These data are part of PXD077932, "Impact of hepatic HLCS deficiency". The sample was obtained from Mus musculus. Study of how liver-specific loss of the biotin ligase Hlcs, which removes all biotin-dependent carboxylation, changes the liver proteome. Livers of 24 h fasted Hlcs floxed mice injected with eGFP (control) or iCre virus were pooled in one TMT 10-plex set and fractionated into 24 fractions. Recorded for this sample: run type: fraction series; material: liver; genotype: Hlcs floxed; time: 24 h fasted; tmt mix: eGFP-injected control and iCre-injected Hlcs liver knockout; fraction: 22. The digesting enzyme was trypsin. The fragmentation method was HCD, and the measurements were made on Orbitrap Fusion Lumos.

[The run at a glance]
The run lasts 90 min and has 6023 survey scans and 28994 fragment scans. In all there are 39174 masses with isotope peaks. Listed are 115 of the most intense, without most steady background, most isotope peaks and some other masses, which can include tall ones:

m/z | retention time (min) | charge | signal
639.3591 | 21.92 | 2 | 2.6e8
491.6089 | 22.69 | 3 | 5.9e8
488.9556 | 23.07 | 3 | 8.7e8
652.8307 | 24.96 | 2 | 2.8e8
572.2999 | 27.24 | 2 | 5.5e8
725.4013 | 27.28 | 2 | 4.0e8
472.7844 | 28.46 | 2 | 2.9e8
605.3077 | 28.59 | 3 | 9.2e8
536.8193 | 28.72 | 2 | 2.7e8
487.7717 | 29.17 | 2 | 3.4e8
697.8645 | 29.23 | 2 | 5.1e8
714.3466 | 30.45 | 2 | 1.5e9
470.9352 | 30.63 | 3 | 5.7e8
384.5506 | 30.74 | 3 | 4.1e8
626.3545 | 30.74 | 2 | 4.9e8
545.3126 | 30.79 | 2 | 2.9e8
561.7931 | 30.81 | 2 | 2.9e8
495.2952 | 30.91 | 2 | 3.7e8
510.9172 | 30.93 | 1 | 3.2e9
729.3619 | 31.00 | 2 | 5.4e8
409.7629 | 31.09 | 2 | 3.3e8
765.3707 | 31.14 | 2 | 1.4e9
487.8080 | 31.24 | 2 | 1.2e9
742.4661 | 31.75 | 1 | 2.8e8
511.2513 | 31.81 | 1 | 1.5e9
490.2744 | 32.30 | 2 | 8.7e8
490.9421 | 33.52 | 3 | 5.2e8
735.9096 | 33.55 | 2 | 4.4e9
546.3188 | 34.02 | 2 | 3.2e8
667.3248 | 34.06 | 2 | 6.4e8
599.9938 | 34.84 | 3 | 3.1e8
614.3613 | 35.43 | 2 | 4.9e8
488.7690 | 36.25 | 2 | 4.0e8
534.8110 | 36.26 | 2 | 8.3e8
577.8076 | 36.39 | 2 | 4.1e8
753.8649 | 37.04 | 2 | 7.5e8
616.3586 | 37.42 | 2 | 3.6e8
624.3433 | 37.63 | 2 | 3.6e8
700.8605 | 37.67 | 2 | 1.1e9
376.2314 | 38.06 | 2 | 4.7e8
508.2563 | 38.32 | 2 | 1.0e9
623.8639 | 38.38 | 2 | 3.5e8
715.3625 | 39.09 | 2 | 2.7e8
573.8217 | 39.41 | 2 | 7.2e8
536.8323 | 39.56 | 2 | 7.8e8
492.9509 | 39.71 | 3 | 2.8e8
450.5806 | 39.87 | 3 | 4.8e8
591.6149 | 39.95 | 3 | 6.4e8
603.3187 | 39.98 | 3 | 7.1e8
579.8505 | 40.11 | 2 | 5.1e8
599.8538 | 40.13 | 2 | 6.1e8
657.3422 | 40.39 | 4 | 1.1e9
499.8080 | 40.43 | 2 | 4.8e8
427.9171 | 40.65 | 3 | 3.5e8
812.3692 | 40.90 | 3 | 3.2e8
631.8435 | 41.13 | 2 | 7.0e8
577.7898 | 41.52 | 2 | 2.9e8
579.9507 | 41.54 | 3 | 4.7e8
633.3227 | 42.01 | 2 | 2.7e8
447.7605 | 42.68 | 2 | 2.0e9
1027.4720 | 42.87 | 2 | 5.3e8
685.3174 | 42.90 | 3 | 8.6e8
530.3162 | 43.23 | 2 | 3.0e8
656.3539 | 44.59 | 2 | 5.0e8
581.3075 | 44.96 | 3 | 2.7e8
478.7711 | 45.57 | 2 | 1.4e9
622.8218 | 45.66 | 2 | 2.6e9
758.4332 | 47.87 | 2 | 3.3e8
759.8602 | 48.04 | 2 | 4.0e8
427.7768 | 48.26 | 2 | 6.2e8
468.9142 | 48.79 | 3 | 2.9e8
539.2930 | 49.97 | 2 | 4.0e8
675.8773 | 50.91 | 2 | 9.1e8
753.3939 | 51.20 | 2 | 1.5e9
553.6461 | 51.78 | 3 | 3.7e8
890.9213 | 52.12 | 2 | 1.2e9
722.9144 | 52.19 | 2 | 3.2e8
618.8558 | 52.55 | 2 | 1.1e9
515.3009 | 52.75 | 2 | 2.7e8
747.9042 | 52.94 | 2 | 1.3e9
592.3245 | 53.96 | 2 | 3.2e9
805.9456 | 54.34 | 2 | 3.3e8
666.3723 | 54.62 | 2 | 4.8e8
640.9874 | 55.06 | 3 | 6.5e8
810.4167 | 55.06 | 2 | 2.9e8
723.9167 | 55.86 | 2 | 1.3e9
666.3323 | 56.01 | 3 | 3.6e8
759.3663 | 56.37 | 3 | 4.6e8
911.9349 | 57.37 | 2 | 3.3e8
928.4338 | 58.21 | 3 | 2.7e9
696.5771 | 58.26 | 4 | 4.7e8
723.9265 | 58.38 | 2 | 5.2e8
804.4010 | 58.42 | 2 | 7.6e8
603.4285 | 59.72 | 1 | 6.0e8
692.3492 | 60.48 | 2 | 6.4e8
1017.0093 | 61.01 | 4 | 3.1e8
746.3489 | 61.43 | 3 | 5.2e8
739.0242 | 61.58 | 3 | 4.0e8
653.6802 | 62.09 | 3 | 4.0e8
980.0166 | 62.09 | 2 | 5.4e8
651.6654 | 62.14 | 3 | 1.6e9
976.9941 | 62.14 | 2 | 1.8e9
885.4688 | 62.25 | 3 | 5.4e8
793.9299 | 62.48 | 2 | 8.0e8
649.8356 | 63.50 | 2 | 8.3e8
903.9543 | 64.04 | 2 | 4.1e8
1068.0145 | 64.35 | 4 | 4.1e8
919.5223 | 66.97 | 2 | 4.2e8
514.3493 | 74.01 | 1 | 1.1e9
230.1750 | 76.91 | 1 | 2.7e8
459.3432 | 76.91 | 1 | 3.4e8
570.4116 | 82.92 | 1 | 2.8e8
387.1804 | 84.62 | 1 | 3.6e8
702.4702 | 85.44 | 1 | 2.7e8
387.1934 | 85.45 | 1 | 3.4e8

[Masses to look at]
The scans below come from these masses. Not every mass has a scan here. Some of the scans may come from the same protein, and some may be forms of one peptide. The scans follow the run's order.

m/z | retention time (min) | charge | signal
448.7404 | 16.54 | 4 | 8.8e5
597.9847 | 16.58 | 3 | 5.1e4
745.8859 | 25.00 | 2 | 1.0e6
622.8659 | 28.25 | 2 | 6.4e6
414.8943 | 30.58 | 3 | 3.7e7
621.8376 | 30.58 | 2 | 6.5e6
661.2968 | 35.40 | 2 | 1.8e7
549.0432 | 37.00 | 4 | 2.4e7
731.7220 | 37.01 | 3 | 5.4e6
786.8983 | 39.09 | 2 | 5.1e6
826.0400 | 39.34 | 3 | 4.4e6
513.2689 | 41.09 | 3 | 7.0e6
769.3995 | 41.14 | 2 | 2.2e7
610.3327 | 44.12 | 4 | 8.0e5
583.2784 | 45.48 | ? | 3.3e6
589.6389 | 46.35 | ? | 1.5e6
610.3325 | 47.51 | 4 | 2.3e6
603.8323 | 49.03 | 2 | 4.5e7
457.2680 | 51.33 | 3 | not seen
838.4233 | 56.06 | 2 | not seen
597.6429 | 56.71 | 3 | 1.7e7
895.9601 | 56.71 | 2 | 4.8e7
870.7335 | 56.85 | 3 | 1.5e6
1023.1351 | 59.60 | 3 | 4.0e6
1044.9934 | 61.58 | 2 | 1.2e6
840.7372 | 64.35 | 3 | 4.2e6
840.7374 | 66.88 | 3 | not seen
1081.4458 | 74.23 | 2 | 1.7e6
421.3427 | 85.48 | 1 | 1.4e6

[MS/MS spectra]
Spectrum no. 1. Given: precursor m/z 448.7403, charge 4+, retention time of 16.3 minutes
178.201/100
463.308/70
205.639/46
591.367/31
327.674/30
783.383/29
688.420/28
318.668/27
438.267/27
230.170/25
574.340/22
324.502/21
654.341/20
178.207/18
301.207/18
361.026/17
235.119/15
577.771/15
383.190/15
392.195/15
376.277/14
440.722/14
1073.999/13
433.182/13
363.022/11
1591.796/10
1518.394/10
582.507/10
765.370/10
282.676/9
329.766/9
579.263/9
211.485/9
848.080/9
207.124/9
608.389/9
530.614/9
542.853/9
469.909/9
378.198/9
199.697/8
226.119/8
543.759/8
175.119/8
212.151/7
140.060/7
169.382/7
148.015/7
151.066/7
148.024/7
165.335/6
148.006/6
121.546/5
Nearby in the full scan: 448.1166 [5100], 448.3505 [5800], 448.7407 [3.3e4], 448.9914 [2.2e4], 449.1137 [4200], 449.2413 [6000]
Peak labels: 376.277: y1 | 463.308: y2 | 591.367: y3 | 688.420: y4 | 301.207: b1 | 438.267: b2 | 654.341: b4 | 327.674: b4(2+) | 783.383: b5 | 392.195: b5(2+) | 440.722: b6(2+) | 574.340: y3-NH3 | 318.668: b4-H2O(2+) | 765.370: b5-H2O | 383.190: b5-H2O(2+) | 543.759: b8-H2O(2+) | 207.124: internal-PH-CO | 226.119: internal-PQ | 235.119: internal-PH | 230.170: intact tag
Best candidate: [TMT6plex]-AHTDEPHSPQSK[TMT6plex] (0.99)
From: Zinc phosphodiesterase ELAC protein 2 (Elac2, Q80Y81)

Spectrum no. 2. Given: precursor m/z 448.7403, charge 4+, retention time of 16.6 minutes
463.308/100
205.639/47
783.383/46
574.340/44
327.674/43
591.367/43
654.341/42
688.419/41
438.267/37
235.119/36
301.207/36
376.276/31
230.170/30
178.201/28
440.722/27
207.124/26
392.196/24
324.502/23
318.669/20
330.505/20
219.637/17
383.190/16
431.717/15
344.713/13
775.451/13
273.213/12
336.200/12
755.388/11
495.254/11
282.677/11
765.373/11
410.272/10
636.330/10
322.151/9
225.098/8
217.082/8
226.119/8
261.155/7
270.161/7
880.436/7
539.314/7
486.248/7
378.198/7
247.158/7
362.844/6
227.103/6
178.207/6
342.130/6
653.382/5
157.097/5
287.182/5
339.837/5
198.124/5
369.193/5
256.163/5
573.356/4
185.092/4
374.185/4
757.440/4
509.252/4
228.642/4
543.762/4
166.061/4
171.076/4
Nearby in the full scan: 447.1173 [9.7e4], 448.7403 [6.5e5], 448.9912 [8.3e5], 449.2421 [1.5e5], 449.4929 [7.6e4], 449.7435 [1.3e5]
The same precursor as scan 1 and at about the same time. Recurring here: that scan's b4(2+), b5, b5(2+), b6(2+), y1, y2, y3 and y4.
Peak labels: 376.276: y1 | 463.308: y2 | 591.367: y3 | 688.419: y4 | 344.713: y4(2+) | 775.451: y5 | 301.207: b1 | 438.267: b2 | 219.637: b2(2+) | 539.314: b3 | 270.161: b3(2+) | 654.341: b4 | 327.674: b4(2+) | 783.383: b5 | 392.196: b5(2+) | 880.436: b6 | 440.722: b6(2+) | 509.252: b7(2+) | 339.837: b7(3+) | 573.356: y3-H2O | 574.340: y3-NH3 | 287.182: y3-H2O(2+) | 336.200: y4-NH3(2+) | 757.440: y5-H2O | 261.155: b3-H2O(2+) | 636.330: b4-H2O | 318.669: b4-H2O(2+) | 765.373: b5-H2O | 383.190: b5-H2O(2+) | 431.717: b6-H2O(2+) | 543.762: b8-H2O(2+) | 273.213: a1 | 410.272: a2 | 755.388: a5 | 157.097: internal-SP-CO | 185.092: internal-SP | 198.124: internal-PQ-CO | 207.124: internal-PH-CO | 217.082: internal-TD | 225.098: internal-HS | 226.119: internal-PQ | 227.103: internal-EP | 235.119: internal-PH | 322.151: internal-PHS | 342.130: internal-DEP | 230.170: intact tag
Best candidate: [TMT6plex]-AHTDEPHSPQSK[TMT6plex] (0.99)
From: Zinc phosphodiesterase ELAC protein 2 (Elac2, Q80Y81)

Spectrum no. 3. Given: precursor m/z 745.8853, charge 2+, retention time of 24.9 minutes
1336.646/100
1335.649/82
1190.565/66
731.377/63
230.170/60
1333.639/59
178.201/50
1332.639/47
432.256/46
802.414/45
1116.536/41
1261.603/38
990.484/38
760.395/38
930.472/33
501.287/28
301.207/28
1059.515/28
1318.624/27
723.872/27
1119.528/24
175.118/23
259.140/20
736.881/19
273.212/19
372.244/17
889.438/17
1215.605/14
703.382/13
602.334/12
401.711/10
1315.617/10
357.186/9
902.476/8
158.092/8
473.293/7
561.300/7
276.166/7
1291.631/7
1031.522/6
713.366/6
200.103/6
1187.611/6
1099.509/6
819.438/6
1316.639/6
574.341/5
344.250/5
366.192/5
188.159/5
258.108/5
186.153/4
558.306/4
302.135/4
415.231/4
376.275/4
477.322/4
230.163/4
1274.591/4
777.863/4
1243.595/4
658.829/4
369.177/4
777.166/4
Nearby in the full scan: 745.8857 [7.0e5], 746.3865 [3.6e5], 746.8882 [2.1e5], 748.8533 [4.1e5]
Peak labels: 175.118: y1 | 276.166: y2 | 432.256: y4 | 561.300: y5 | 760.395: y7 | 889.438: y8 | 990.484: y9 | 1119.528: y10 | 1190.565: y11 | 301.207: b1 | 372.244: b2 | 501.287: b3 | 602.334: b4 | 731.377: b5 | 802.414: b6 | 930.472: b7 | 1059.515: b8 | 1116.536: b9 | 1215.605: b10 | 158.092: y1-NH3 | 259.140: y2-NH3 | 415.231: y4-NH3 | 713.366: b5-H2O | 1099.509: b9-NH3 | 273.212: a1 | 344.250: a2 | 473.293: a3 | 574.341: a4 | 703.382: a5 | 902.476: a7 | 1031.522: a8 | 1187.611: a10 | 736.881: precursor-H2O(2+) | 200.103: internal-AQ | 258.108: internal-QE | 302.135: internal-AET | 230.170: intact tag
Best candidate: [TMT6plex]-AAETEAQEGVTR (0.99)
From: Biorientation of chromosomes in cell division protein 1-like 1 (Bod1l, E9Q6J5)

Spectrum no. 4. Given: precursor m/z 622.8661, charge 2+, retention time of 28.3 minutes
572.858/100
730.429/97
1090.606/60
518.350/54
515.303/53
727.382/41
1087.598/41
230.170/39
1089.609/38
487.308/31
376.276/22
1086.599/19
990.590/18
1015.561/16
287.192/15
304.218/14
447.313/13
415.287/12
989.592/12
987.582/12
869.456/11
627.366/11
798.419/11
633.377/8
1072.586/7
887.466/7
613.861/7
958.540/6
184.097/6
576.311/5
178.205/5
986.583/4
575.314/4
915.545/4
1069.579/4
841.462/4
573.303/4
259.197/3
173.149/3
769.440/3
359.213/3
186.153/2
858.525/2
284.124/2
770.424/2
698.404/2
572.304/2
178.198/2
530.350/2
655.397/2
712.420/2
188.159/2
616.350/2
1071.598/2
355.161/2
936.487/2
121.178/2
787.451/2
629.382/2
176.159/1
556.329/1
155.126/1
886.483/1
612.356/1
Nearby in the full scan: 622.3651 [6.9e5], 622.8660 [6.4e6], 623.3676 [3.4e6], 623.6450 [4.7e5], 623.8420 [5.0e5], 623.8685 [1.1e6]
Peak labels: -
Best candidate: no reliable match

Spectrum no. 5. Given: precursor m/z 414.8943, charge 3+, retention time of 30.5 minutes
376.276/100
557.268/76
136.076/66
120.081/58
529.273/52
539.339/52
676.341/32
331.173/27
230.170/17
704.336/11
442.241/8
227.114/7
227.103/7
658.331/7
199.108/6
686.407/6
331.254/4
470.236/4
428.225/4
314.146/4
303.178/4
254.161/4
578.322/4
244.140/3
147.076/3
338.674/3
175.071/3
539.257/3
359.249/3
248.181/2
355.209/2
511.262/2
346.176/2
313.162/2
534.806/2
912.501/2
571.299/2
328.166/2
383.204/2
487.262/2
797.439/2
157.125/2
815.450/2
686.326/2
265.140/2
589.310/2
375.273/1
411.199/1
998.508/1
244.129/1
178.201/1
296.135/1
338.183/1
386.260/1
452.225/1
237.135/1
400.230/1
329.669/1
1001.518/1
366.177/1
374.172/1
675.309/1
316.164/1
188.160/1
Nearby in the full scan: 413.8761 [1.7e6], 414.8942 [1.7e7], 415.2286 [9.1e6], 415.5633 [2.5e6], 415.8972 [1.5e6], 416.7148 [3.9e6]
Peak labels: 376.276: y1 | 539.339: y2 | 686.407: y3 | 815.450: y4 | 912.501: y5 | 534.806: y6(2+) | 578.322: y7(2+) | 175.071: b2 | 331.173: b3 | 428.225: b4 | 557.268: b5 | 704.336: b6 | 359.249: y1-NH3 | 797.439: y4-H2O | 313.162: b3-H2O | 314.146: b3-NH3 | 411.199: b4-NH3 | 539.257: b5-H2O | 686.326: b6-H2O | 147.076: a2 | 303.178: a3 | 400.230: a4 | 529.273: a5 | 676.341: a6 | 199.108: internal-PE-CO | 227.103: internal-PE | 244.140: internal-SR | 254.161: internal-RP | 374.172: internal-PEF | 383.204: internal-RPE | 470.236: internal-SRPE | 120.081: imm(F) | 136.076: imm(Y) | 230.170: intact tag
Best candidate: SSRPEFYK[TMT6plex] (0.99)
From: Plasminogen (Plg, P20918)

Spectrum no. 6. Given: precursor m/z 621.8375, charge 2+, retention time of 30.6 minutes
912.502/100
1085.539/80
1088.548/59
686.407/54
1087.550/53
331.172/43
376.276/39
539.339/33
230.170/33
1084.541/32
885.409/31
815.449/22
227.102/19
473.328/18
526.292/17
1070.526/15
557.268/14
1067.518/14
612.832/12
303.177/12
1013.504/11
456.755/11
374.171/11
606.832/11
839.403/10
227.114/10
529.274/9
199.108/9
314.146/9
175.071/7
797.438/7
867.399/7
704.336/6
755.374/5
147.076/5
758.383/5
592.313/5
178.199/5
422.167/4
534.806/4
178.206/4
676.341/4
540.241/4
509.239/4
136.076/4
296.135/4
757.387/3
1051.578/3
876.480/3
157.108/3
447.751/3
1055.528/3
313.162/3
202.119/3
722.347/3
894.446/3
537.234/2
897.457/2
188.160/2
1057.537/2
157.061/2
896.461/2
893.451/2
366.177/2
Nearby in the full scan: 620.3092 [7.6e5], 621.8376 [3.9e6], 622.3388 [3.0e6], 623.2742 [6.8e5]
Same neutral mass as scan 5, in a different charge state and at about the same time. Recurring here: that scan's b5, b6, y1, y2, y3, y4, y5 and y6(2+).
Peak labels: 376.276: y1 | 539.339: y2 | 686.407: y3 | 815.449: y4 | 912.502: y5 | 456.755: y5(2+) | 534.806: y6(2+) | 175.071: b2 | 331.172: b3 | 557.268: b5 | 704.336: b6 | 867.399: b7 | 797.438: y4-H2O | 447.751: y5-H2O(2+) | 1051.578: y6-NH3 | 526.292: y6-NH3(2+) | 157.061: b2-H2O | 313.162: b3-H2O | 314.146: b3-NH3 | 540.241: b5-NH3 | 147.076: a2 | 303.177: a3 | 529.274: a5 | 676.341: a6 | 839.403: a7 | 612.832: precursor-H2O(2+) | 199.108: internal-PE-CO | 227.102: internal-PE | 374.171: internal-PEF | 537.234: internal-PEFY | 136.076: imm(Y) | 230.170: intact tag
Best candidate: SSRPEFYK[TMT6plex] (0.99)
From: Plasminogen (Plg, P20918)

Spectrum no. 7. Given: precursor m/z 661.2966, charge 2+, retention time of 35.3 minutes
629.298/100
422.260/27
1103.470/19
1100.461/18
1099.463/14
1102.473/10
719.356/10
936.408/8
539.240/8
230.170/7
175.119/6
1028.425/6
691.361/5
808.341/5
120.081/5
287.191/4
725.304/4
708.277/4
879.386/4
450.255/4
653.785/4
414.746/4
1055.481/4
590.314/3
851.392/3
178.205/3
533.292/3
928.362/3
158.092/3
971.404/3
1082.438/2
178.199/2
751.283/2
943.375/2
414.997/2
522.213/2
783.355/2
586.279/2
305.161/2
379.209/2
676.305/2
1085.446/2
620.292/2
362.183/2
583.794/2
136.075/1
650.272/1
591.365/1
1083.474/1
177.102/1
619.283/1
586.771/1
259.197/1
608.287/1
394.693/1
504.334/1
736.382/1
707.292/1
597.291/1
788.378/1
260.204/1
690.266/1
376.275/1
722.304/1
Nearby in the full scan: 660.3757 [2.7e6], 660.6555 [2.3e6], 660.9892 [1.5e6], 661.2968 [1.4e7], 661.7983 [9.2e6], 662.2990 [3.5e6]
Peak labels: 175.119: y1 | 379.209: y3 | 539.240: y4 | 725.304: y6 | 287.191: b1 | 450.255: b2 | 597.291: b3 | 783.355: b5 | 158.092: y1-NH3 | 305.161: y2-NH3 | 362.183: y3-NH3 | 522.213: y4-NH3 | 650.272: y5-H2O | 707.292: y6-H2O | 708.277: y6-NH3 | 808.341: y7-CH4SO | 971.404: y8-CH4SO | 533.292: b3-CH4SO | 590.314: b4-CH4SO | 719.356: b5-CH4SO | 879.386: b6-CH4SO | 936.408: b7-CH4SO | 1083.474: b8-CH4SO | 259.197: a1 | 422.260: a2 | 629.298: precursor-CH4SO(2+) | 120.081: imm(F) | 136.075: imm(Y) | 230.170: intact tag
Best candidate: [TMT6plex]-GYM[Oxidation]GEC[Carbamidomethyl]GFR (0.99)
From: Alanine aminotransferase 1 (Gpt, Q8QZR5)

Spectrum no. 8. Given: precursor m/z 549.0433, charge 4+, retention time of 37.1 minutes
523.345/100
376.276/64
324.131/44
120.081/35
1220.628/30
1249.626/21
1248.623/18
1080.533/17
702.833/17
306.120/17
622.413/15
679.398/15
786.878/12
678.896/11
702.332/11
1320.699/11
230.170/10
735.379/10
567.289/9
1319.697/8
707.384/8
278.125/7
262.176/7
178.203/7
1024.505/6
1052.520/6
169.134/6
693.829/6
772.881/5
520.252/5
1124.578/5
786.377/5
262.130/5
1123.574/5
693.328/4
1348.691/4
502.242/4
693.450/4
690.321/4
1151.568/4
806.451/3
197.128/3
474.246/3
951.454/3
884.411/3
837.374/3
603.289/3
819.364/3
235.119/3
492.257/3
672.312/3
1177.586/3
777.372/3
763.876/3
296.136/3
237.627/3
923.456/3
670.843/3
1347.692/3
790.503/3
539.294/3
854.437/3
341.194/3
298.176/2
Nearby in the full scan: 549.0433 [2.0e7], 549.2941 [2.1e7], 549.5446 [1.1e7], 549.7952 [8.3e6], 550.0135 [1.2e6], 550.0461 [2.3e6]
Peak labels: 376.276: y1 | 523.345: y2 | 262.176: y2(2+) | 622.413: y3 | 693.450: y4 | 790.503: y5 | 678.896: y10(2+) | 324.131: b3 | 520.252: b5 | 837.374: b8 | 702.332: b13(2+) | 786.377: b15(2+) | 306.120: b3-H2O | 502.242: b5-H2O | 603.289: b6-H2O | 690.321: b7-H2O | 819.364: b8-H2O | 693.328: b13-H2O(2+) | 777.372: b15-H2O(2+) | 296.136: a3 | 492.257: a5 | 169.134: internal-PV-CO | 197.128: internal-PV | 235.119: internal-HP | 298.176: internal-PVT | 341.194: internal-PSR | 567.289: internal-PSRPE | 120.081: imm(F) | 230.170: intact tag | 679.398: y10(2+) 13C | 693.829: b13-H2O(2+) 13C | 702.833: b13(2+) 13C
Best candidate: EGHPVTSEPSRPEPAVFK[TMT6plex] (0.90)
From: Thiosulfate sulfurtransferase (Tst, P52196)

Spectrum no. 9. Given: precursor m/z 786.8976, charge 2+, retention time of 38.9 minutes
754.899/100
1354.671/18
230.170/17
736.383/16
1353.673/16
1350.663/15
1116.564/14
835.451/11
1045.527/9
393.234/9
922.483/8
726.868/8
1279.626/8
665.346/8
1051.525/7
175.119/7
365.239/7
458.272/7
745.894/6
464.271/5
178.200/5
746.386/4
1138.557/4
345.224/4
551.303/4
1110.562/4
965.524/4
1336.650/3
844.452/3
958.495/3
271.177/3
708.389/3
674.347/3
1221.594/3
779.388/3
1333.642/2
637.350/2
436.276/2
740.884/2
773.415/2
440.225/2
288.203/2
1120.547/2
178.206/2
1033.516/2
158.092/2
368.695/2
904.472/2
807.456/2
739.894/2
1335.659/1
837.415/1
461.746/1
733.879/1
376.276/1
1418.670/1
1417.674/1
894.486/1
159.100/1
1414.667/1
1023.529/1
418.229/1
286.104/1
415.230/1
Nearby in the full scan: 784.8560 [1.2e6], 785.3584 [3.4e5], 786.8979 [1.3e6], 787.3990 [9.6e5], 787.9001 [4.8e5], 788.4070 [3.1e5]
Peak labels: 175.119: y1 | 288.203: y2 | 837.415: y7 | 393.234: b1 | 464.271: b2 | 551.303: b3 | 665.346: b4 | 736.383: b5 | 835.451: b6 | 922.483: b7 | 1051.525: b8 | 1138.557: b9 | 158.092: y1-NH3 | 271.177: y2-NH3 | 458.272: y4-CH4SO | 674.347: y6-CH4SO | 773.415: y7-CH4SO | 844.452: y8-CH4SO | 958.495: y9-CH4SO | 1045.527: y10-CH4SO | 1116.564: y11-CH4SO | 904.472: b7-H2O | 1033.516: b8-H2O | 1120.547: b9-H2O | 1221.594: b10-CH4SO | 365.239: a1 | 436.276: a2 | 637.350: a4 | 708.389: a5 | 807.456: a6 | 894.486: a7 | 1023.529: a8 | 1110.562: a9 | 754.899: precursor-CH4SO(2+) | 230.170: intact tag
Best candidate: [TMT6plex]-YASNAVSESM[Oxidation]IR (0.99)
From: Aspartyl aminopeptidase (Dnpep, Q9Z2W0)

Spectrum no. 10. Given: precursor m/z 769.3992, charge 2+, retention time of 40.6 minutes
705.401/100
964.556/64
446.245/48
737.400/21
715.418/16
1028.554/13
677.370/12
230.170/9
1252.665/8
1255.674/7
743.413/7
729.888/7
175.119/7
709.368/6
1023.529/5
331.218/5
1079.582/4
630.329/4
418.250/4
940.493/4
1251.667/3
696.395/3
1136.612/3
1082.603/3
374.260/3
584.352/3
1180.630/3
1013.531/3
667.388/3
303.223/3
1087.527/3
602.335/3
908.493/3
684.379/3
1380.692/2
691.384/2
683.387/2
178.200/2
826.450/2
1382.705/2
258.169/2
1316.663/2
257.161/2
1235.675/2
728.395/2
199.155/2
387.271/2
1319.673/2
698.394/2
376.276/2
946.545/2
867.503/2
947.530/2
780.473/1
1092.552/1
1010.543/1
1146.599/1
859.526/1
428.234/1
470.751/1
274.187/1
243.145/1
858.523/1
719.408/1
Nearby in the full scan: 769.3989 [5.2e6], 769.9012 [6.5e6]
Peak labels: 175.119: y1 | 274.187: y2 | 387.271: y3 | 1092.552: y10 | 331.218: b1 | 446.245: b2 | 630.329: b4 | 743.413: b5 | 257.161: y2-NH3 | 584.352: y6-CH4SO | 1028.554: y10-CH4SO | 428.234: b2-H2O | 826.450: b6-CH4SO | 940.493: b8-CH4SO | 1087.527: b9-CH4SO | 303.223: a1 | 418.250: a2 | 602.335: a4 | 715.418: a5 | 737.400: precursor-CH4SO(2+) | 230.170: intact tag
Best candidate: [TMT6plex]-TDPSIM[Oxidation]GGM[Oxidation]IVR (0.99)
From: ATP synthase peripheral stalk subunit OSCP, mitochondrial (Atp5po, Q9DB20)

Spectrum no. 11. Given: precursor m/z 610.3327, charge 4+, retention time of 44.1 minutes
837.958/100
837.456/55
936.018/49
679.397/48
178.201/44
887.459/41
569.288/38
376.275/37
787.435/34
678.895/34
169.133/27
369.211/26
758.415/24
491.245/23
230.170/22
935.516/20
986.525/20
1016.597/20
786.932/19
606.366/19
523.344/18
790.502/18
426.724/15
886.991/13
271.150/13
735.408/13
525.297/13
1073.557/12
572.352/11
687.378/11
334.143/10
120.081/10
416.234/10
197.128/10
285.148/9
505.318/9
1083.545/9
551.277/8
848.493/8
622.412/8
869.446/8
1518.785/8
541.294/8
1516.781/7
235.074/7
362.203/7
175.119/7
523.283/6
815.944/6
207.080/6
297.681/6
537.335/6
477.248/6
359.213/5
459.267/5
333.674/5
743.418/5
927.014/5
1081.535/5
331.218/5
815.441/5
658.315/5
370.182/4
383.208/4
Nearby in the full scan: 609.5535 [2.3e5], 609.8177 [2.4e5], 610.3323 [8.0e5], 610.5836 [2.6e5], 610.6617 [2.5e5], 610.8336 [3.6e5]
Compared with scan 8, the neutral mass is about 245.16 Da heavier. Recurring here: scan 8's y1, y2, y3, y5 and y10(2+). Moved by the same mass: that scan's b3 to 569.288.
Peak labels: 376.275: y1 | 523.344: y2 | 622.412: y3 | 790.502: y5 | 1016.597: y7 | 678.895: y10(2+) | 743.418: y11(2+) | 786.932: y12(2+) | 837.456: y13(2+) | 886.991: y14(2+) | 935.516: y15(2+) | 359.213: b1 | 416.234: b2 | 569.288: b3 | 285.148: b3(2+) | 333.674: b4(2+) | 383.208: b5(2+) | 477.248: b7(2+) | 551.277: b3-H2O | 331.218: a1 | 541.294: a3 | 120.081: imm(F) | 230.170: intact tag | 679.397: y10(2+) 13C | 787.435: y12(2+) 13C | 837.958: y13(2+) 13C
Best candidate: [TMT6plex]-EGH[Oxidation]PVTSEPSRPEPAVFK[TMT6plex] (0.90)
From: Thiosulfate sulfurtransferase (Tst, P52196)

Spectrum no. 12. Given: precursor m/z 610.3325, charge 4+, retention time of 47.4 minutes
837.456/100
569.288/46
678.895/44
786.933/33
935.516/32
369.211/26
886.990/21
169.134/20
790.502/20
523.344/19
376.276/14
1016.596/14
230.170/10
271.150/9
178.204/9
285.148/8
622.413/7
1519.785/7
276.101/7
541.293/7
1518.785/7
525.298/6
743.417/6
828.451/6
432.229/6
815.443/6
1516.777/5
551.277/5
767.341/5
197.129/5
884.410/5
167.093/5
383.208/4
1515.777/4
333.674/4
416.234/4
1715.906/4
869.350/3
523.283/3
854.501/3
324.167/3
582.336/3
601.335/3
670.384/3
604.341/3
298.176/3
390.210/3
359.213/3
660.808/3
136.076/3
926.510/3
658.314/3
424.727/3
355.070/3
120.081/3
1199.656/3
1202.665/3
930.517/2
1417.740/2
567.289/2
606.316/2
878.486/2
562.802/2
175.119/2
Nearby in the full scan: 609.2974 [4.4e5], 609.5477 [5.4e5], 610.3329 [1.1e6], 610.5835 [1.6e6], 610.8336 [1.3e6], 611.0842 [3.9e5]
Same precursor as scan 11, but 3 min later. Shared peaks include that scan's y5, y7, y10(2+), y11(2+), y12(2+), y13(2+), y14(2+) and y15(2+).
Peak labels: 376.276: y1 | 523.344: y2 | 622.413: y3 | 790.502: y5 | 1016.596: y7 | 678.895: y10(2+) | 743.417: y11(2+) | 786.933: y12(2+) | 837.456: y13(2+) | 886.990: y14(2+) | 935.516: y15(2+) | 359.213: b1 | 416.234: b2 | 569.288: b3 | 285.148: b3(2+) | 333.674: b4(2+) | 383.208: b5(2+) | 670.384: y10-NH3(2+) | 828.451: y13-H2O(2+) | 878.486: y14-NH3(2+) | 926.510: y15-H2O(2+) | 551.277: b3-H2O | 424.727: b6-H2O(2+) | 541.293: a3 | 169.134: internal-PV-CO | 197.129: internal-PV | 298.176: internal-PVT | 567.289: internal-PSRPE | 120.081: imm(F) | 230.170: intact tag
Best candidate: [TMT6plex]-EGH[Oxidation]PVTSEPSRPEPAVFK[TMT6plex] (0.70)
From: Thiosulfate sulfurtransferase (Tst, P52196), if the peptide is right

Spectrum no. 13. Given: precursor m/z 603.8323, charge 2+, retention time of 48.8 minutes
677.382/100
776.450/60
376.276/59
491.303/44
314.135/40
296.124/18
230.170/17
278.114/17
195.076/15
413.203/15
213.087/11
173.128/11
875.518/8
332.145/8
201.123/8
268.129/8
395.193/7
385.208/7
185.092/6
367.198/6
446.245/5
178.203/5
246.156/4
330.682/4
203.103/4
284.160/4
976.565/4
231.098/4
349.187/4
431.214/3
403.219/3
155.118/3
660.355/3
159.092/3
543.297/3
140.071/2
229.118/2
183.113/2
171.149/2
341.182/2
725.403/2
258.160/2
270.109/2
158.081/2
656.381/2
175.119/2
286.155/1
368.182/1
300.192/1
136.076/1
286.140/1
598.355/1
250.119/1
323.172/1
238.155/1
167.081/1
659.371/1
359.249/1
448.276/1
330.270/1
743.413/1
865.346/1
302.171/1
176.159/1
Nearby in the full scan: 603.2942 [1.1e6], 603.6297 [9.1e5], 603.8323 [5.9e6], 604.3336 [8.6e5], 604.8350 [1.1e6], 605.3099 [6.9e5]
Peak labels: 376.276: y1 | 491.303: y2 | 677.382: y3 | 776.450: y4 | 875.518: y5 | 976.565: y6 | 231.098: b2 | 332.145: b3 | 431.214: b4 | 359.249: y1-NH3 | 659.371: y3-H2O | 660.355: y3-NH3 | 213.087: b2-H2O | 314.135: b3-H2O | 413.203: b4-H2O | 203.103: a2 | 403.219: a4 | 173.128: internal-TV-CO | 183.113: internal-TV-H2O | 201.123: internal-TV | 258.160: internal-VW-CO | 284.160: internal-TTV-H2O | 286.155: internal-VW | 300.192: internal-TVV | 302.171: internal-TTV | 159.092: imm(W) | 230.170: intact tag
Best candidate: ETTVVWDK[TMT6plex] (0.99)
From: Glycerol kinase (Gk, Q64516) (or a close relative)

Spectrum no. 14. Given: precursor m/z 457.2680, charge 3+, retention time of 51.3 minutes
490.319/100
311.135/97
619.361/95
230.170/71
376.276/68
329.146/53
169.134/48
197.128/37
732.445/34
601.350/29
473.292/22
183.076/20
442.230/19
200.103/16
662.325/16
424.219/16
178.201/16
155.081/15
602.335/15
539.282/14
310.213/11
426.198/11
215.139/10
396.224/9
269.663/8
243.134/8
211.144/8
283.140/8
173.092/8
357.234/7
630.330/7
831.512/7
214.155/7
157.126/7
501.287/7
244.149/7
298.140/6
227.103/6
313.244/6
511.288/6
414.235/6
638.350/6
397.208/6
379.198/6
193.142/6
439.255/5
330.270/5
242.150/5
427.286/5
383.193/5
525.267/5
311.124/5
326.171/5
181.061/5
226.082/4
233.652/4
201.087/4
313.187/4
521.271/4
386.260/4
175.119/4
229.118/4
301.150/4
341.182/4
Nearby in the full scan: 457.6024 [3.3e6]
Peak labels: 376.276: y1 | 490.319: y2 | 619.361: y3 | 732.445: y4 | 831.512: y5 | 201.087: b2 | 329.146: b3 | 442.230: b4 | 539.282: b5 | 638.350: b6 | 473.292: y2-NH3 | 601.350: y3-H2O | 602.335: y3-NH3 | 183.076: b2-H2O | 311.135: b3-H2O | 424.219: b4-H2O | 521.271: b5-H2O | 173.092: a2 | 301.150: a3 | 414.235: a4 | 511.288: a5 | 169.134: internal-PV-CO | 197.128: internal-PV | 200.103: internal-AQ | 211.144: internal-LP | 214.155: internal-QL-CO | 215.139: internal-IE-CO | 242.150: internal-QL | 243.134: internal-IE | 310.213: internal-LPV | 313.187: internal-AQL | 439.255: internal-PVIE | 230.170: intact tag
Best candidate: EAQLPVIENK[TMT6plex] (0.99)
From: Plasminogen (Plg, P20918)

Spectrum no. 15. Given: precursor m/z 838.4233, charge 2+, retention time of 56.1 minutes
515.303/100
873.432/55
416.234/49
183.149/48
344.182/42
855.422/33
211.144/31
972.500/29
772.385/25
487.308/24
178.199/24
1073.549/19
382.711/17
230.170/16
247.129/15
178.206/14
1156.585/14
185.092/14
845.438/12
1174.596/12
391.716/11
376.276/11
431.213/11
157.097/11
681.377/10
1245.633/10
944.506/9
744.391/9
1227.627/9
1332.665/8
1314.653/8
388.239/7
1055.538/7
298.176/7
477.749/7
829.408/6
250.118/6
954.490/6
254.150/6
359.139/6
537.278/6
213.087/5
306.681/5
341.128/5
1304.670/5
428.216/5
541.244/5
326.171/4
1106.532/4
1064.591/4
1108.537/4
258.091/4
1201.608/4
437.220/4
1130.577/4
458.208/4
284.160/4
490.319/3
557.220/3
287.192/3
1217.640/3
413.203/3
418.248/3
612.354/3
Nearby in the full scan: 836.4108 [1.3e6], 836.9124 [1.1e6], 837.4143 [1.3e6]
Peak labels: 247.129: y2 | 344.182: y3 | 431.213: y4 | 287.192: b1 | 416.234: b2 | 515.303: b3 | 612.354: b4 | 772.385: b5 | 873.432: b6 | 972.500: b7 | 1073.549: b8 | 1174.596: b9 | 1245.633: b10 | 1332.665: b11 | 326.171: y3-H2O | 413.203: y4-H2O | 855.422: b6-H2O | 954.490: b7-H2O | 1055.538: b8-H2O | 1156.585: b9-H2O | 1227.627: b10-H2O | 1314.653: b11-H2O | 388.239: a2 | 487.308: a3 | 744.391: a5 | 845.438: a6 | 944.506: a7 | 1217.640: a10 | 1304.670: a11 | 157.097: internal-SP-CO | 183.149: internal-PL-CO | 185.092: internal-SP | 211.144: internal-PL | 258.091: internal-PC[Carbamidomethyl] | 298.176: internal-SPL | 341.128: internal-PC[Carbamidomethyl]T-H2O | 359.139: internal-PC[Carbamidomethyl]T | 458.208: internal-VPC[Carbamidomethyl]T | 230.170: intact tag
Best candidate: [TMT6plex]-GEVPC[Carbamidomethyl]TVTTASPLD (0.99)
From: ATP synthase peripheral stalk subunit OSCP, mitochondrial (Atp5po, Q9DB20)

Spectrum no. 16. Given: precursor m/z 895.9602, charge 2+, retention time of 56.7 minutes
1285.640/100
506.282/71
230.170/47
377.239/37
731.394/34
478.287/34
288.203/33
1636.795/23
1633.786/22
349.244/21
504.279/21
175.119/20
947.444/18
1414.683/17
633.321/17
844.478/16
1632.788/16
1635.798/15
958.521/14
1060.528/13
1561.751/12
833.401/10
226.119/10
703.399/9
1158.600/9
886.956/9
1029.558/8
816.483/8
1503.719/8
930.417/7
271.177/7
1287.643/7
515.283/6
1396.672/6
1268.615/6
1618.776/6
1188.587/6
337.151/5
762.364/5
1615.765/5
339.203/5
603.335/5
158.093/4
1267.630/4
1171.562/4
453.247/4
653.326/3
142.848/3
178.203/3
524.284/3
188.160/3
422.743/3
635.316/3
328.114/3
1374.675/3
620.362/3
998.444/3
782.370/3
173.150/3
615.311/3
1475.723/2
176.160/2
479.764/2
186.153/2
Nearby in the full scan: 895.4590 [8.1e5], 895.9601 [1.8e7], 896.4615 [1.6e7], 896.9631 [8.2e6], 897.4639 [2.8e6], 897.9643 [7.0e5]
Peak labels: 175.119: y1 | 288.203: y2 | 504.279: y4 | 633.321: y5 | 762.364: y6 | 833.401: y7 | 947.444: y8 | 1060.528: y9 | 1188.587: y10 | 1285.640: y11 | 1414.683: y12 | 377.239: b1 | 506.282: b2 | 603.335: b3 | 731.394: b4 | 844.478: b5 | 958.521: b6 | 1029.558: b7 | 1158.600: b8 | 1287.643: b9 | 1374.675: b10 | 1503.719: b11 | 158.093: y1-NH3 | 271.177: y2-NH3 | 615.311: y5-H2O | 930.417: y8-NH3 | 1171.562: y10-NH3 | 1267.630: y11-H2O | 1268.615: y11-NH3 | 1396.672: y12-H2O | 349.244: a1 | 478.287: a2 | 703.399: a4 | 816.483: a5 | 1475.723: a11 | 886.956: precursor-H2O(2+) | 226.119: internal-PQ | 339.203: internal-PQI | 453.247: internal-PQIN | 524.284: internal-PQINA | 653.326: internal-PQINAE | 230.170: intact tag
Best candidate: [TMT6plex]-FEPQINAEESEIR (0.99)
From: Glycerol kinase (Gk, Q64516)

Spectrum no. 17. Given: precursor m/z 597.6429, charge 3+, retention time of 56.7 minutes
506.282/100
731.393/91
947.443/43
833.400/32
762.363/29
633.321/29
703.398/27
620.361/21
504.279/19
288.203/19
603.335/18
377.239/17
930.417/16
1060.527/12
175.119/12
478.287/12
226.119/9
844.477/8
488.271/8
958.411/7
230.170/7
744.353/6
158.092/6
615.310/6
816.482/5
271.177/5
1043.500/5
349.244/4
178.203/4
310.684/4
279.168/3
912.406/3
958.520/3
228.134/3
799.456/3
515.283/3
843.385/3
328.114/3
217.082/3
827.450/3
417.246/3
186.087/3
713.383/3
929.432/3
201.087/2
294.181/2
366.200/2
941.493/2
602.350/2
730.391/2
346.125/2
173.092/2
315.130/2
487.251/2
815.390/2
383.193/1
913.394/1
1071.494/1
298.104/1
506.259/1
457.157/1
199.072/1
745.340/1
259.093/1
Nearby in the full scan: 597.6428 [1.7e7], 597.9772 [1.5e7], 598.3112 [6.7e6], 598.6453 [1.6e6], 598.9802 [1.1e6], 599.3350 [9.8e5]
The same neutral mass as scan 16, in a different charge state and at about the same time. The peaks in common include that scan's y1, y2, y4, y5, y6, y7, y8 and y9.
Peak labels: 175.119: y1 | 288.203: y2 | 417.246: y3 | 504.279: y4 | 633.321: y5 | 762.363: y6 | 833.400: y7 | 947.443: y8 | 1060.527: y9 | 377.239: b1 | 506.282: b2 | 603.335: b3 | 731.393: b4 | 844.477: b5 | 958.520: b6 | 158.092: y1-NH3 | 271.177: y2-NH3 | 487.251: y4-NH3 | 615.310: y5-H2O | 744.353: y6-H2O | 745.340: y6-NH3 | 815.390: y7-H2O | 929.432: y8-H2O | 930.417: y8-NH3 | 1043.500: y9-NH3 | 488.271: b2-H2O | 713.383: b4-H2O | 827.450: b5-NH3 | 941.493: b6-NH3 | 349.244: a1 | 478.287: a2 | 703.398: a4 | 816.482: a5 | 173.092: internal-AE-CO | 186.087: internal-NA | 199.072: internal-ES-H2O | 201.087: internal-AE | 217.082: internal-ES | 226.119: internal-PQ | 228.134: internal-IN | 259.093: internal-EE | 315.130: internal-NAE | 328.114: internal-EES-H2O | 346.125: internal-EES | 230.170: intact tag
Best candidate: [TMT6plex]-FEPQINAEESEIR (0.99)
From: Glycerol kinase (Gk, Q64516)

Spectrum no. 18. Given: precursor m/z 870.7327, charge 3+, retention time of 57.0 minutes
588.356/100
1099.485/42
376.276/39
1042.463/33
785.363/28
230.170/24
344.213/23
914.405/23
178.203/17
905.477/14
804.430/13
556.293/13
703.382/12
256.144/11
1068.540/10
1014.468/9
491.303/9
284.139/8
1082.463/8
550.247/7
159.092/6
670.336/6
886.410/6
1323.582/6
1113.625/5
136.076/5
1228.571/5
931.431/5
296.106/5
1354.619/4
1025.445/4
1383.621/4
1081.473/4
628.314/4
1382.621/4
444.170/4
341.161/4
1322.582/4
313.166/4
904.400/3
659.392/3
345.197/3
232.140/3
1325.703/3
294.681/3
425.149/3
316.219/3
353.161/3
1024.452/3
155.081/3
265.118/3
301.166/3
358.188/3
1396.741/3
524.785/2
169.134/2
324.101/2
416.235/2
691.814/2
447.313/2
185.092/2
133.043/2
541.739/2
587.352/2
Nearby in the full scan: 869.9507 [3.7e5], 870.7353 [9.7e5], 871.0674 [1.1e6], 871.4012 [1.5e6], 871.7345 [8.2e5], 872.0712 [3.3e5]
Peak labels: 376.276: y1 | 491.303: y2 | 588.356: y3 | 294.681: y3(2+) | 703.382: y4 | 804.430: y5 | 905.477: y6 | 1068.540: y7 | 1228.571: y8 | 344.213: b1 | 556.293: b3 | 670.336: b4 | 785.363: b5 | 914.405: b6 | 1042.463: b7 | 1099.485: b8 | 1382.621: b10 | 1024.452: b7-H2O | 1025.445: b7-NH3 | 1081.473: b8-H2O | 1082.463: b8-NH3 | 316.219: a1 | 886.410: a6 | 1014.468: a7 | 1354.619: a10 | 155.081: internal-GP | 256.144: internal-PW-CO | 265.118: internal-YT | 284.139: internal-PW | 296.106: internal-C[Carbamidomethyl]Y-CO | 324.101: internal-C[Carbamidomethyl]Y | 341.161: internal-GPW | 425.149: internal-C[Carbamidomethyl]YT | 444.170: internal-PWC[Carbamidomethyl] | 133.043: imm(C(cam)) | 136.076: imm(Y) | 159.092: imm(W) | 230.170: intact tag | 1383.621: b10 13C
Best candidate: [TMT6plex]-NPDNDEQGPWC[Carbamidomethyl]YTTDPDK[TMT6plex] (0.99)
From: Plasminogen (Plg, P20918)
Likely interfering peptide: [TMT6plex]-DAPDGPTVVLTVDGR, charge 2, m/z 870.97; its peaks: 232.140: y2 | 416.235: b2 | 628.314: b4 | 1113.625: y11 | 1325.703: y13 | 1396.741: y14

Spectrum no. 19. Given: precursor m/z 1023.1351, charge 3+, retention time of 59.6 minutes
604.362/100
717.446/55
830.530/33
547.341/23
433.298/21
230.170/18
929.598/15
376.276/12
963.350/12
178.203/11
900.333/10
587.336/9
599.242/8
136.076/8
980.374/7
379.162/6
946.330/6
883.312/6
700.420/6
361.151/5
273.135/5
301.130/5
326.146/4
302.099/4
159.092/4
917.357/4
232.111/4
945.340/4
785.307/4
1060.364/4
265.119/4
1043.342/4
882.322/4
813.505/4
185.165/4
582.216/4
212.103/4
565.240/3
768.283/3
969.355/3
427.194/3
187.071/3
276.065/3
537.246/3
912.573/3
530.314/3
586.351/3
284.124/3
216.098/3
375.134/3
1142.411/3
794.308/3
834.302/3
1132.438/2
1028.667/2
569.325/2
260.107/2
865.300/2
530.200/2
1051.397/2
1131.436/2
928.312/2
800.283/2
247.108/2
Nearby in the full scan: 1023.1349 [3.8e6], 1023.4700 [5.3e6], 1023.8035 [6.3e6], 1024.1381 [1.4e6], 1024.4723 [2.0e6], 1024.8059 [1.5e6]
Peak labels: 376.276: y1 | 433.298: y2 | 547.341: y3 | 604.362: y4 | 717.446: y5 | 830.530: y6 | 929.598: y7 | 1028.667: y8 | 265.119: b2 | 379.162: b3 | 565.240: b4 | 794.308: b6 | 980.374: b8 | 530.314: y3-NH3 | 586.351: y4-H2O | 587.336: y4-NH3 | 700.420: y5-NH3 | 813.505: y6-NH3 | 912.573: y7-NH3 | 247.108: b2-H2O | 361.151: b3-H2O | 834.302: b7-NH3 | 963.350: b8-NH3 | 537.246: a4 | 187.071: internal-GE | 212.103: internal-PN | 216.098: internal-TN | 232.111: internal-C[Carbamidomethyl]V-CO | 260.107: internal-C[Carbamidomethyl]V | 273.135: internal-NW-CO | 276.065: internal-DC[Carbamidomethyl] | 284.124: internal-GEP | 301.130: internal-NW | 302.099: internal-DGE | 326.146: internal-PNN | 375.134: internal-DC[Carbamidomethyl]V | 427.194: internal-PNNT | 530.200: internal-NWND | 599.242: internal-PNNTGD | 136.076: imm(Y) | 159.092: imm(W) | 230.170: intact tag
Best candidate: YTNWNDGEPNNTGDGEDC[Carbamidomethyl]VVILGNGK[TMT6plex] (0.99)
From: Mannose-binding protein C (Mbl2, P41317)

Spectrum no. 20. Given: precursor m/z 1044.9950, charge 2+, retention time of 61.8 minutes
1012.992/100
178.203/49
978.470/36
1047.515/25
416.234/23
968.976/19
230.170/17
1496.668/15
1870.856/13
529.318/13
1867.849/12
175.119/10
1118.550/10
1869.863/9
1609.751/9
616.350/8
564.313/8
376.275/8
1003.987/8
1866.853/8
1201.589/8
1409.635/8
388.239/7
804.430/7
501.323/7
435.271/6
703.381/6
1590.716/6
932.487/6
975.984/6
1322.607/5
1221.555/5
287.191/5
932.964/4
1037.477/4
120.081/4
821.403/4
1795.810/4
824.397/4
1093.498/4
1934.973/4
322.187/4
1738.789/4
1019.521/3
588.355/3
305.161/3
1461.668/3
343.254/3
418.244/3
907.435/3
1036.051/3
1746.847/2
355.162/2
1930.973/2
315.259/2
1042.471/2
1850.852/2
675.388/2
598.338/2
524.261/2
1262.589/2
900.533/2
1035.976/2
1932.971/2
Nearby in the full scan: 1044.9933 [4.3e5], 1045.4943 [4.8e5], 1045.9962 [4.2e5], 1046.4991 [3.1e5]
Peak labels: 175.119: y1 | 322.187: y2 | 435.271: y3 | 564.313: y4 | 824.397: y6 | 1042.471: y8 | 287.191: b1 | 416.234: b2 | 529.318: b3 | 616.350: b4 | 703.381: b5 | 804.430: b6 | 932.487: b7 | 1047.515: b8 | 1118.550: b9 | 305.161: y2-NH3 | 418.244: y3-NH3 | 907.435: y7-CH4SO | 978.470: y8-CH4SO | 1093.498: y9-CH4SO | 1221.555: y10-CH4SO | 1322.607: y11-CH4SO | 1409.635: y12-CH4SO | 1496.668: y13-CH4SO | 1609.751: y14-CH4SO | 1738.789: y15-CH4SO | 598.338: b4-H2O | 1201.589: b10-CH4SO | 1461.668: b12-CH4SO | 1590.716: b13-CH4SO | 388.239: a2 | 501.323: a3 | 588.355: a4 | 675.388: a5 | 1019.521: a8 | 1012.992: precursor-CH4SO(2+) | 1035.976: precursor-H2O(2+) | 120.081: imm(F) | 230.170: intact tag
Best candidate: [TMT6plex]-GEISSTQDAM[Oxidation]MEEIFR (0.95)
From: Bleomycin hydrolase (Blmh, Q8R016)

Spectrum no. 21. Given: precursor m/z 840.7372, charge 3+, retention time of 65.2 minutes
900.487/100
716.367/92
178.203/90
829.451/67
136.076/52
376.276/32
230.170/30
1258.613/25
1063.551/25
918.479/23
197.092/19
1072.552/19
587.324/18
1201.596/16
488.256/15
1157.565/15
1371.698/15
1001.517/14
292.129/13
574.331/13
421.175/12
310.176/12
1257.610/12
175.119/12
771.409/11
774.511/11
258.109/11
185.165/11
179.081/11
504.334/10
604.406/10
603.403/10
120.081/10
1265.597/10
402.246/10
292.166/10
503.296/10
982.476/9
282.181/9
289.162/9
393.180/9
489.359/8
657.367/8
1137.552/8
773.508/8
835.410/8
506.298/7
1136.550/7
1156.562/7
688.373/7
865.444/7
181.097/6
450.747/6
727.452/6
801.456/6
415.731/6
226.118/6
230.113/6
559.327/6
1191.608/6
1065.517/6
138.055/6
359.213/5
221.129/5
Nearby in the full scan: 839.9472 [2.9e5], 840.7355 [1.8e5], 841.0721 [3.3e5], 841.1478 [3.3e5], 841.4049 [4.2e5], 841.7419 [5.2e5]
Peak labels: 175.119: y1 | 289.162: y2 | 402.246: y3 | 503.296: y4 | 574.331: y5 | 835.410: y7 | 982.476: y8 | 359.213: b1 | 488.256: b2 | 587.324: b3 | 716.367: b4 | 829.451: b5 | 900.487: b6 | 1063.551: b7 | 1191.608: b8 | 657.367: y6-CH4SO | 771.409: y7-CH4SO | 918.479: y8-CH4SO | 1065.517: y9-CH4SO | 1136.550: y10-CH4SO | 1265.597: y11-CH4SO | 559.327: a3 | 688.373: a4 | 801.456: a5 | 230.113: internal-QE-CO | 258.109: internal-QE | 292.129: internal-YQ | 421.175: internal-YQE | 120.081: imm(F) | 136.076: imm(Y) | 230.170: intact tag | 1137.552: y10-CH4SO 13C
Best candidate: [TMT6plex]-EEVELAYQEAM[Oxidation]FNM[Oxidation]ATLNR (0.99)
From: Selenide, water dikinase 2 (Sephs2, P97364)

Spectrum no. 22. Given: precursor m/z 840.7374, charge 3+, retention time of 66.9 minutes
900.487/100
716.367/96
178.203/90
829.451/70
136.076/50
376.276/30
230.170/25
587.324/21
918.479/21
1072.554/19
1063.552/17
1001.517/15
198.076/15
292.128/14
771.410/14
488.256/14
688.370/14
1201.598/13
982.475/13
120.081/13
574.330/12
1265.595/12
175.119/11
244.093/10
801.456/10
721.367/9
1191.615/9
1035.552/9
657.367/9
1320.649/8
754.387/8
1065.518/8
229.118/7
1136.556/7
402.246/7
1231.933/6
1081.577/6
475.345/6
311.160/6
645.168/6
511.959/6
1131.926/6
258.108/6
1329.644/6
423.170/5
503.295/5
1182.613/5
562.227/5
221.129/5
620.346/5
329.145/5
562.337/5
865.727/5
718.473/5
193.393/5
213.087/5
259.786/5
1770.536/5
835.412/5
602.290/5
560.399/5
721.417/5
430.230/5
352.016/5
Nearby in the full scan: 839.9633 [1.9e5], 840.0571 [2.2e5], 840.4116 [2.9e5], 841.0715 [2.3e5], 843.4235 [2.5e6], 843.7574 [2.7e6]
The same precursor as scan 21, but 2 min later. The peaks in common include scan 21's b7, b8, y1, y3, y4, y5, y7 and y8.
Peak labels: 175.119: y1 | 402.246: y3 | 503.295: y4 | 574.330: y5 | 721.367: y6 | 835.412: y7 | 982.475: y8 | 488.256: b2 | 587.324: b3 | 716.367: b4 | 829.451: b5 | 900.487: b6 | 1063.552: b7 | 1191.615: b8 | 1320.649: b9 | 657.367: y6-CH4SO | 771.410: y7-CH4SO | 918.479: y8-CH4SO | 1065.518: y9-CH4SO | 1136.556: y10-CH4SO | 1265.595: y11-CH4SO | 688.370: a4 | 801.456: a5 | 1035.552: a7 | 229.118: internal-EV | 258.108: internal-QE | 292.128: internal-YQ | 329.145: internal-QEA | 120.081: imm(F) | 136.076: imm(Y) | 230.170: intact tag
Best candidate: [TMT6plex]-EEVELAYQEAM[Oxidation]FNM[Oxidation]ATLNR (0.99)
From: Selenide, water dikinase 2 (Sephs2, P97364)

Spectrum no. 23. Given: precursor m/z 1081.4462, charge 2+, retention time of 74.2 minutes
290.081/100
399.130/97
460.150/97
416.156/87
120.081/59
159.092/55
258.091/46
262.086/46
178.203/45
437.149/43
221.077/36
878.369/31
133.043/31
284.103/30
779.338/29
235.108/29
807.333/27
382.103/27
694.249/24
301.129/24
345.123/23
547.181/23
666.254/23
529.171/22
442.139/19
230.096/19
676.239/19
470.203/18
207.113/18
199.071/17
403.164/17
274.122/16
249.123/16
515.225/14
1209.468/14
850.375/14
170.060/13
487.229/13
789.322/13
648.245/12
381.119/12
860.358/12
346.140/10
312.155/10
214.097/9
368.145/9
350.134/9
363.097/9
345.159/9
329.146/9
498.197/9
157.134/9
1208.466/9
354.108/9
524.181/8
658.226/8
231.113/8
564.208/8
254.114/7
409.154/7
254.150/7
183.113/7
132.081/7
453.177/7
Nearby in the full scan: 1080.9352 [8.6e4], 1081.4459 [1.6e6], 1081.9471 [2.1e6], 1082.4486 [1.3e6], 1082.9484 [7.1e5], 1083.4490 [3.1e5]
Peak labels: 221.077: y2 | 368.145: y3 | 301.129: b2 | 416.156: b3 | 515.225: b4 | 1208.466: b10 | 350.134: y3-H2O | 284.103: b2-NH3 | 399.130: b3-NH3 | 498.197: b4-NH3 | 487.229: a4 | 312.155: internal-DVP | 329.146: internal-NDV | 345.123: internal-PC[Carbamidomethyl]S | 345.159: internal-AIC[Carbamidomethyl] | 363.097: internal-C[Carbamidomethyl]SD | 403.164: internal-IC[Carbamidomethyl]E | 437.149: internal-C[Carbamidomethyl]EF | 460.150: internal-PC[Carbamidomethyl]SD | 524.181: internal-C[Carbamidomethyl]EFS | 547.181: internal-PC[Carbamidomethyl]SDS | 694.249: internal-PC[Carbamidomethyl]SDSF | 120.081: imm(F) | 133.043: imm(C(cam)) | 159.092: imm(W)
Best candidate: WNDVPC[Carbamidomethyl]SDSFLAIC[Carbamidomethyl]EFSD (0.85)
From: Mannose-binding protein C (Mbl2, P41317)

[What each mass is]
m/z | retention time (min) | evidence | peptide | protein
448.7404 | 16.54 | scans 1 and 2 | [TMT6plex]-AHTDEPHSPQSK[TMT6plex] | Elac2
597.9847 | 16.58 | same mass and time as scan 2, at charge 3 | [TMT6plex]-AHTDEPHSPQSK[TMT6plex] | Elac2
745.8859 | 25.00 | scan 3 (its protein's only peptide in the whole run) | [TMT6plex]-AAETEAQEGVTR | Bod1l (rests on one peptide)
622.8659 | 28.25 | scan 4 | unknown | -
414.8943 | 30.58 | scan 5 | SSRPEFYK[TMT6plex] | Plg
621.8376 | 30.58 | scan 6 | SSRPEFYK[TMT6plex] | Plg
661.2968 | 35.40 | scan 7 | [TMT6plex]-GYM[Oxidation]GEC[Carbamidomethyl]GFR | Gpt
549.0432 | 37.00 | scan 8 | EGHPVTSEPSRPEPAVFK[TMT6plex] | Tst
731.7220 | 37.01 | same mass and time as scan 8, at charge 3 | EGHPVTSEPSRPEPAVFK[TMT6plex] | Tst
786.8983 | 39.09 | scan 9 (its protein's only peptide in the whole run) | [TMT6plex]-YASNAVSESM[Oxidation]IR | Dnpep (rests on one peptide)
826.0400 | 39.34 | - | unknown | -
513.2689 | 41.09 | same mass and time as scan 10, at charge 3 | [TMT6plex]-TDPSIM[Oxidation]GGM[Oxidation]IVR | Atp5po
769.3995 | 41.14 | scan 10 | [TMT6plex]-TDPSIM[Oxidation]GGM[Oxidation]IVR | Atp5po
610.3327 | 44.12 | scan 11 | [TMT6plex]-EGH[Oxidation]PVTSEPSRPEPAVFK[TMT6plex] | Tst
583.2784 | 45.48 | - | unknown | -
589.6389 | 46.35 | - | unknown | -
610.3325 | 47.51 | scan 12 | [TMT6plex]-EGH[Oxidation]PVTSEPSRPEPAVFK[TMT6plex] (uncertain) | Tst, if the peptide is right
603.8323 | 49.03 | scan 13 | ETTVVWDK[TMT6plex] | Gk (or a close relative)
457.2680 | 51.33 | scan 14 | EAQLPVIENK[TMT6plex] | Plg
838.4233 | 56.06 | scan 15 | [TMT6plex]-GEVPC[Carbamidomethyl]TVTTASPLD | Atp5po
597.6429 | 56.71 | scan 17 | [TMT6plex]-FEPQINAEESEIR | Gk
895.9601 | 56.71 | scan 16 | [TMT6plex]-FEPQINAEESEIR | Gk
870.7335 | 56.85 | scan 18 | [TMT6plex]-NPDNDEQGPWC[Carbamidomethyl]YTTDPDK[TMT6plex] | Plg
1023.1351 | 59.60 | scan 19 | YTNWNDGEPNNTGDGEDC[Carbamidomethyl]VVILGNGK[TMT6plex] | Mbl2
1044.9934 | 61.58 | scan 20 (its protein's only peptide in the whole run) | [TMT6plex]-GEISSTQDAM[Oxidation]MEEIFR | Blmh (rests on one peptide)
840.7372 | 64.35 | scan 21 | [TMT6plex]-EEVELAYQEAM[Oxidation]FNM[Oxidation]ATLNR | Sephs2
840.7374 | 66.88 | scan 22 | [TMT6plex]-EEVELAYQEAM[Oxidation]FNM[Oxidation]ATLNR | Sephs2
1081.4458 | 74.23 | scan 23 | WNDVPC[Carbamidomethyl]SDSFLAIC[Carbamidomethyl]EFSD | Mbl2
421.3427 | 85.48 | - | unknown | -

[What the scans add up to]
- Scans 5, 6, 14 and 18: 3 peptides of Plasminogen (Plg, P20918). These scans cover residues 154-171, 629-636 and 720-729 of its 812 residues.
- Scans 10 and 15: 2 peptides of ATP synthase peripheral stalk subunit OSCP, mitochondrial (Atp5po, Q9DB20). These scans cover residues 137-150 and 177-188 of its 213 residues.
- Scans 13, 16 and 17: 2 peptides of Glycerol kinase (Gk, Q64516). These scans cover residues 95-102 and 493-505 of its 559 residues. 1 of the peptides could also come from a close relative.
- Scans 19 and 23: 2 peptides of Mannose-binding protein C (Mbl2, P41317). These scans cover residues 201-244 of its 244 residues.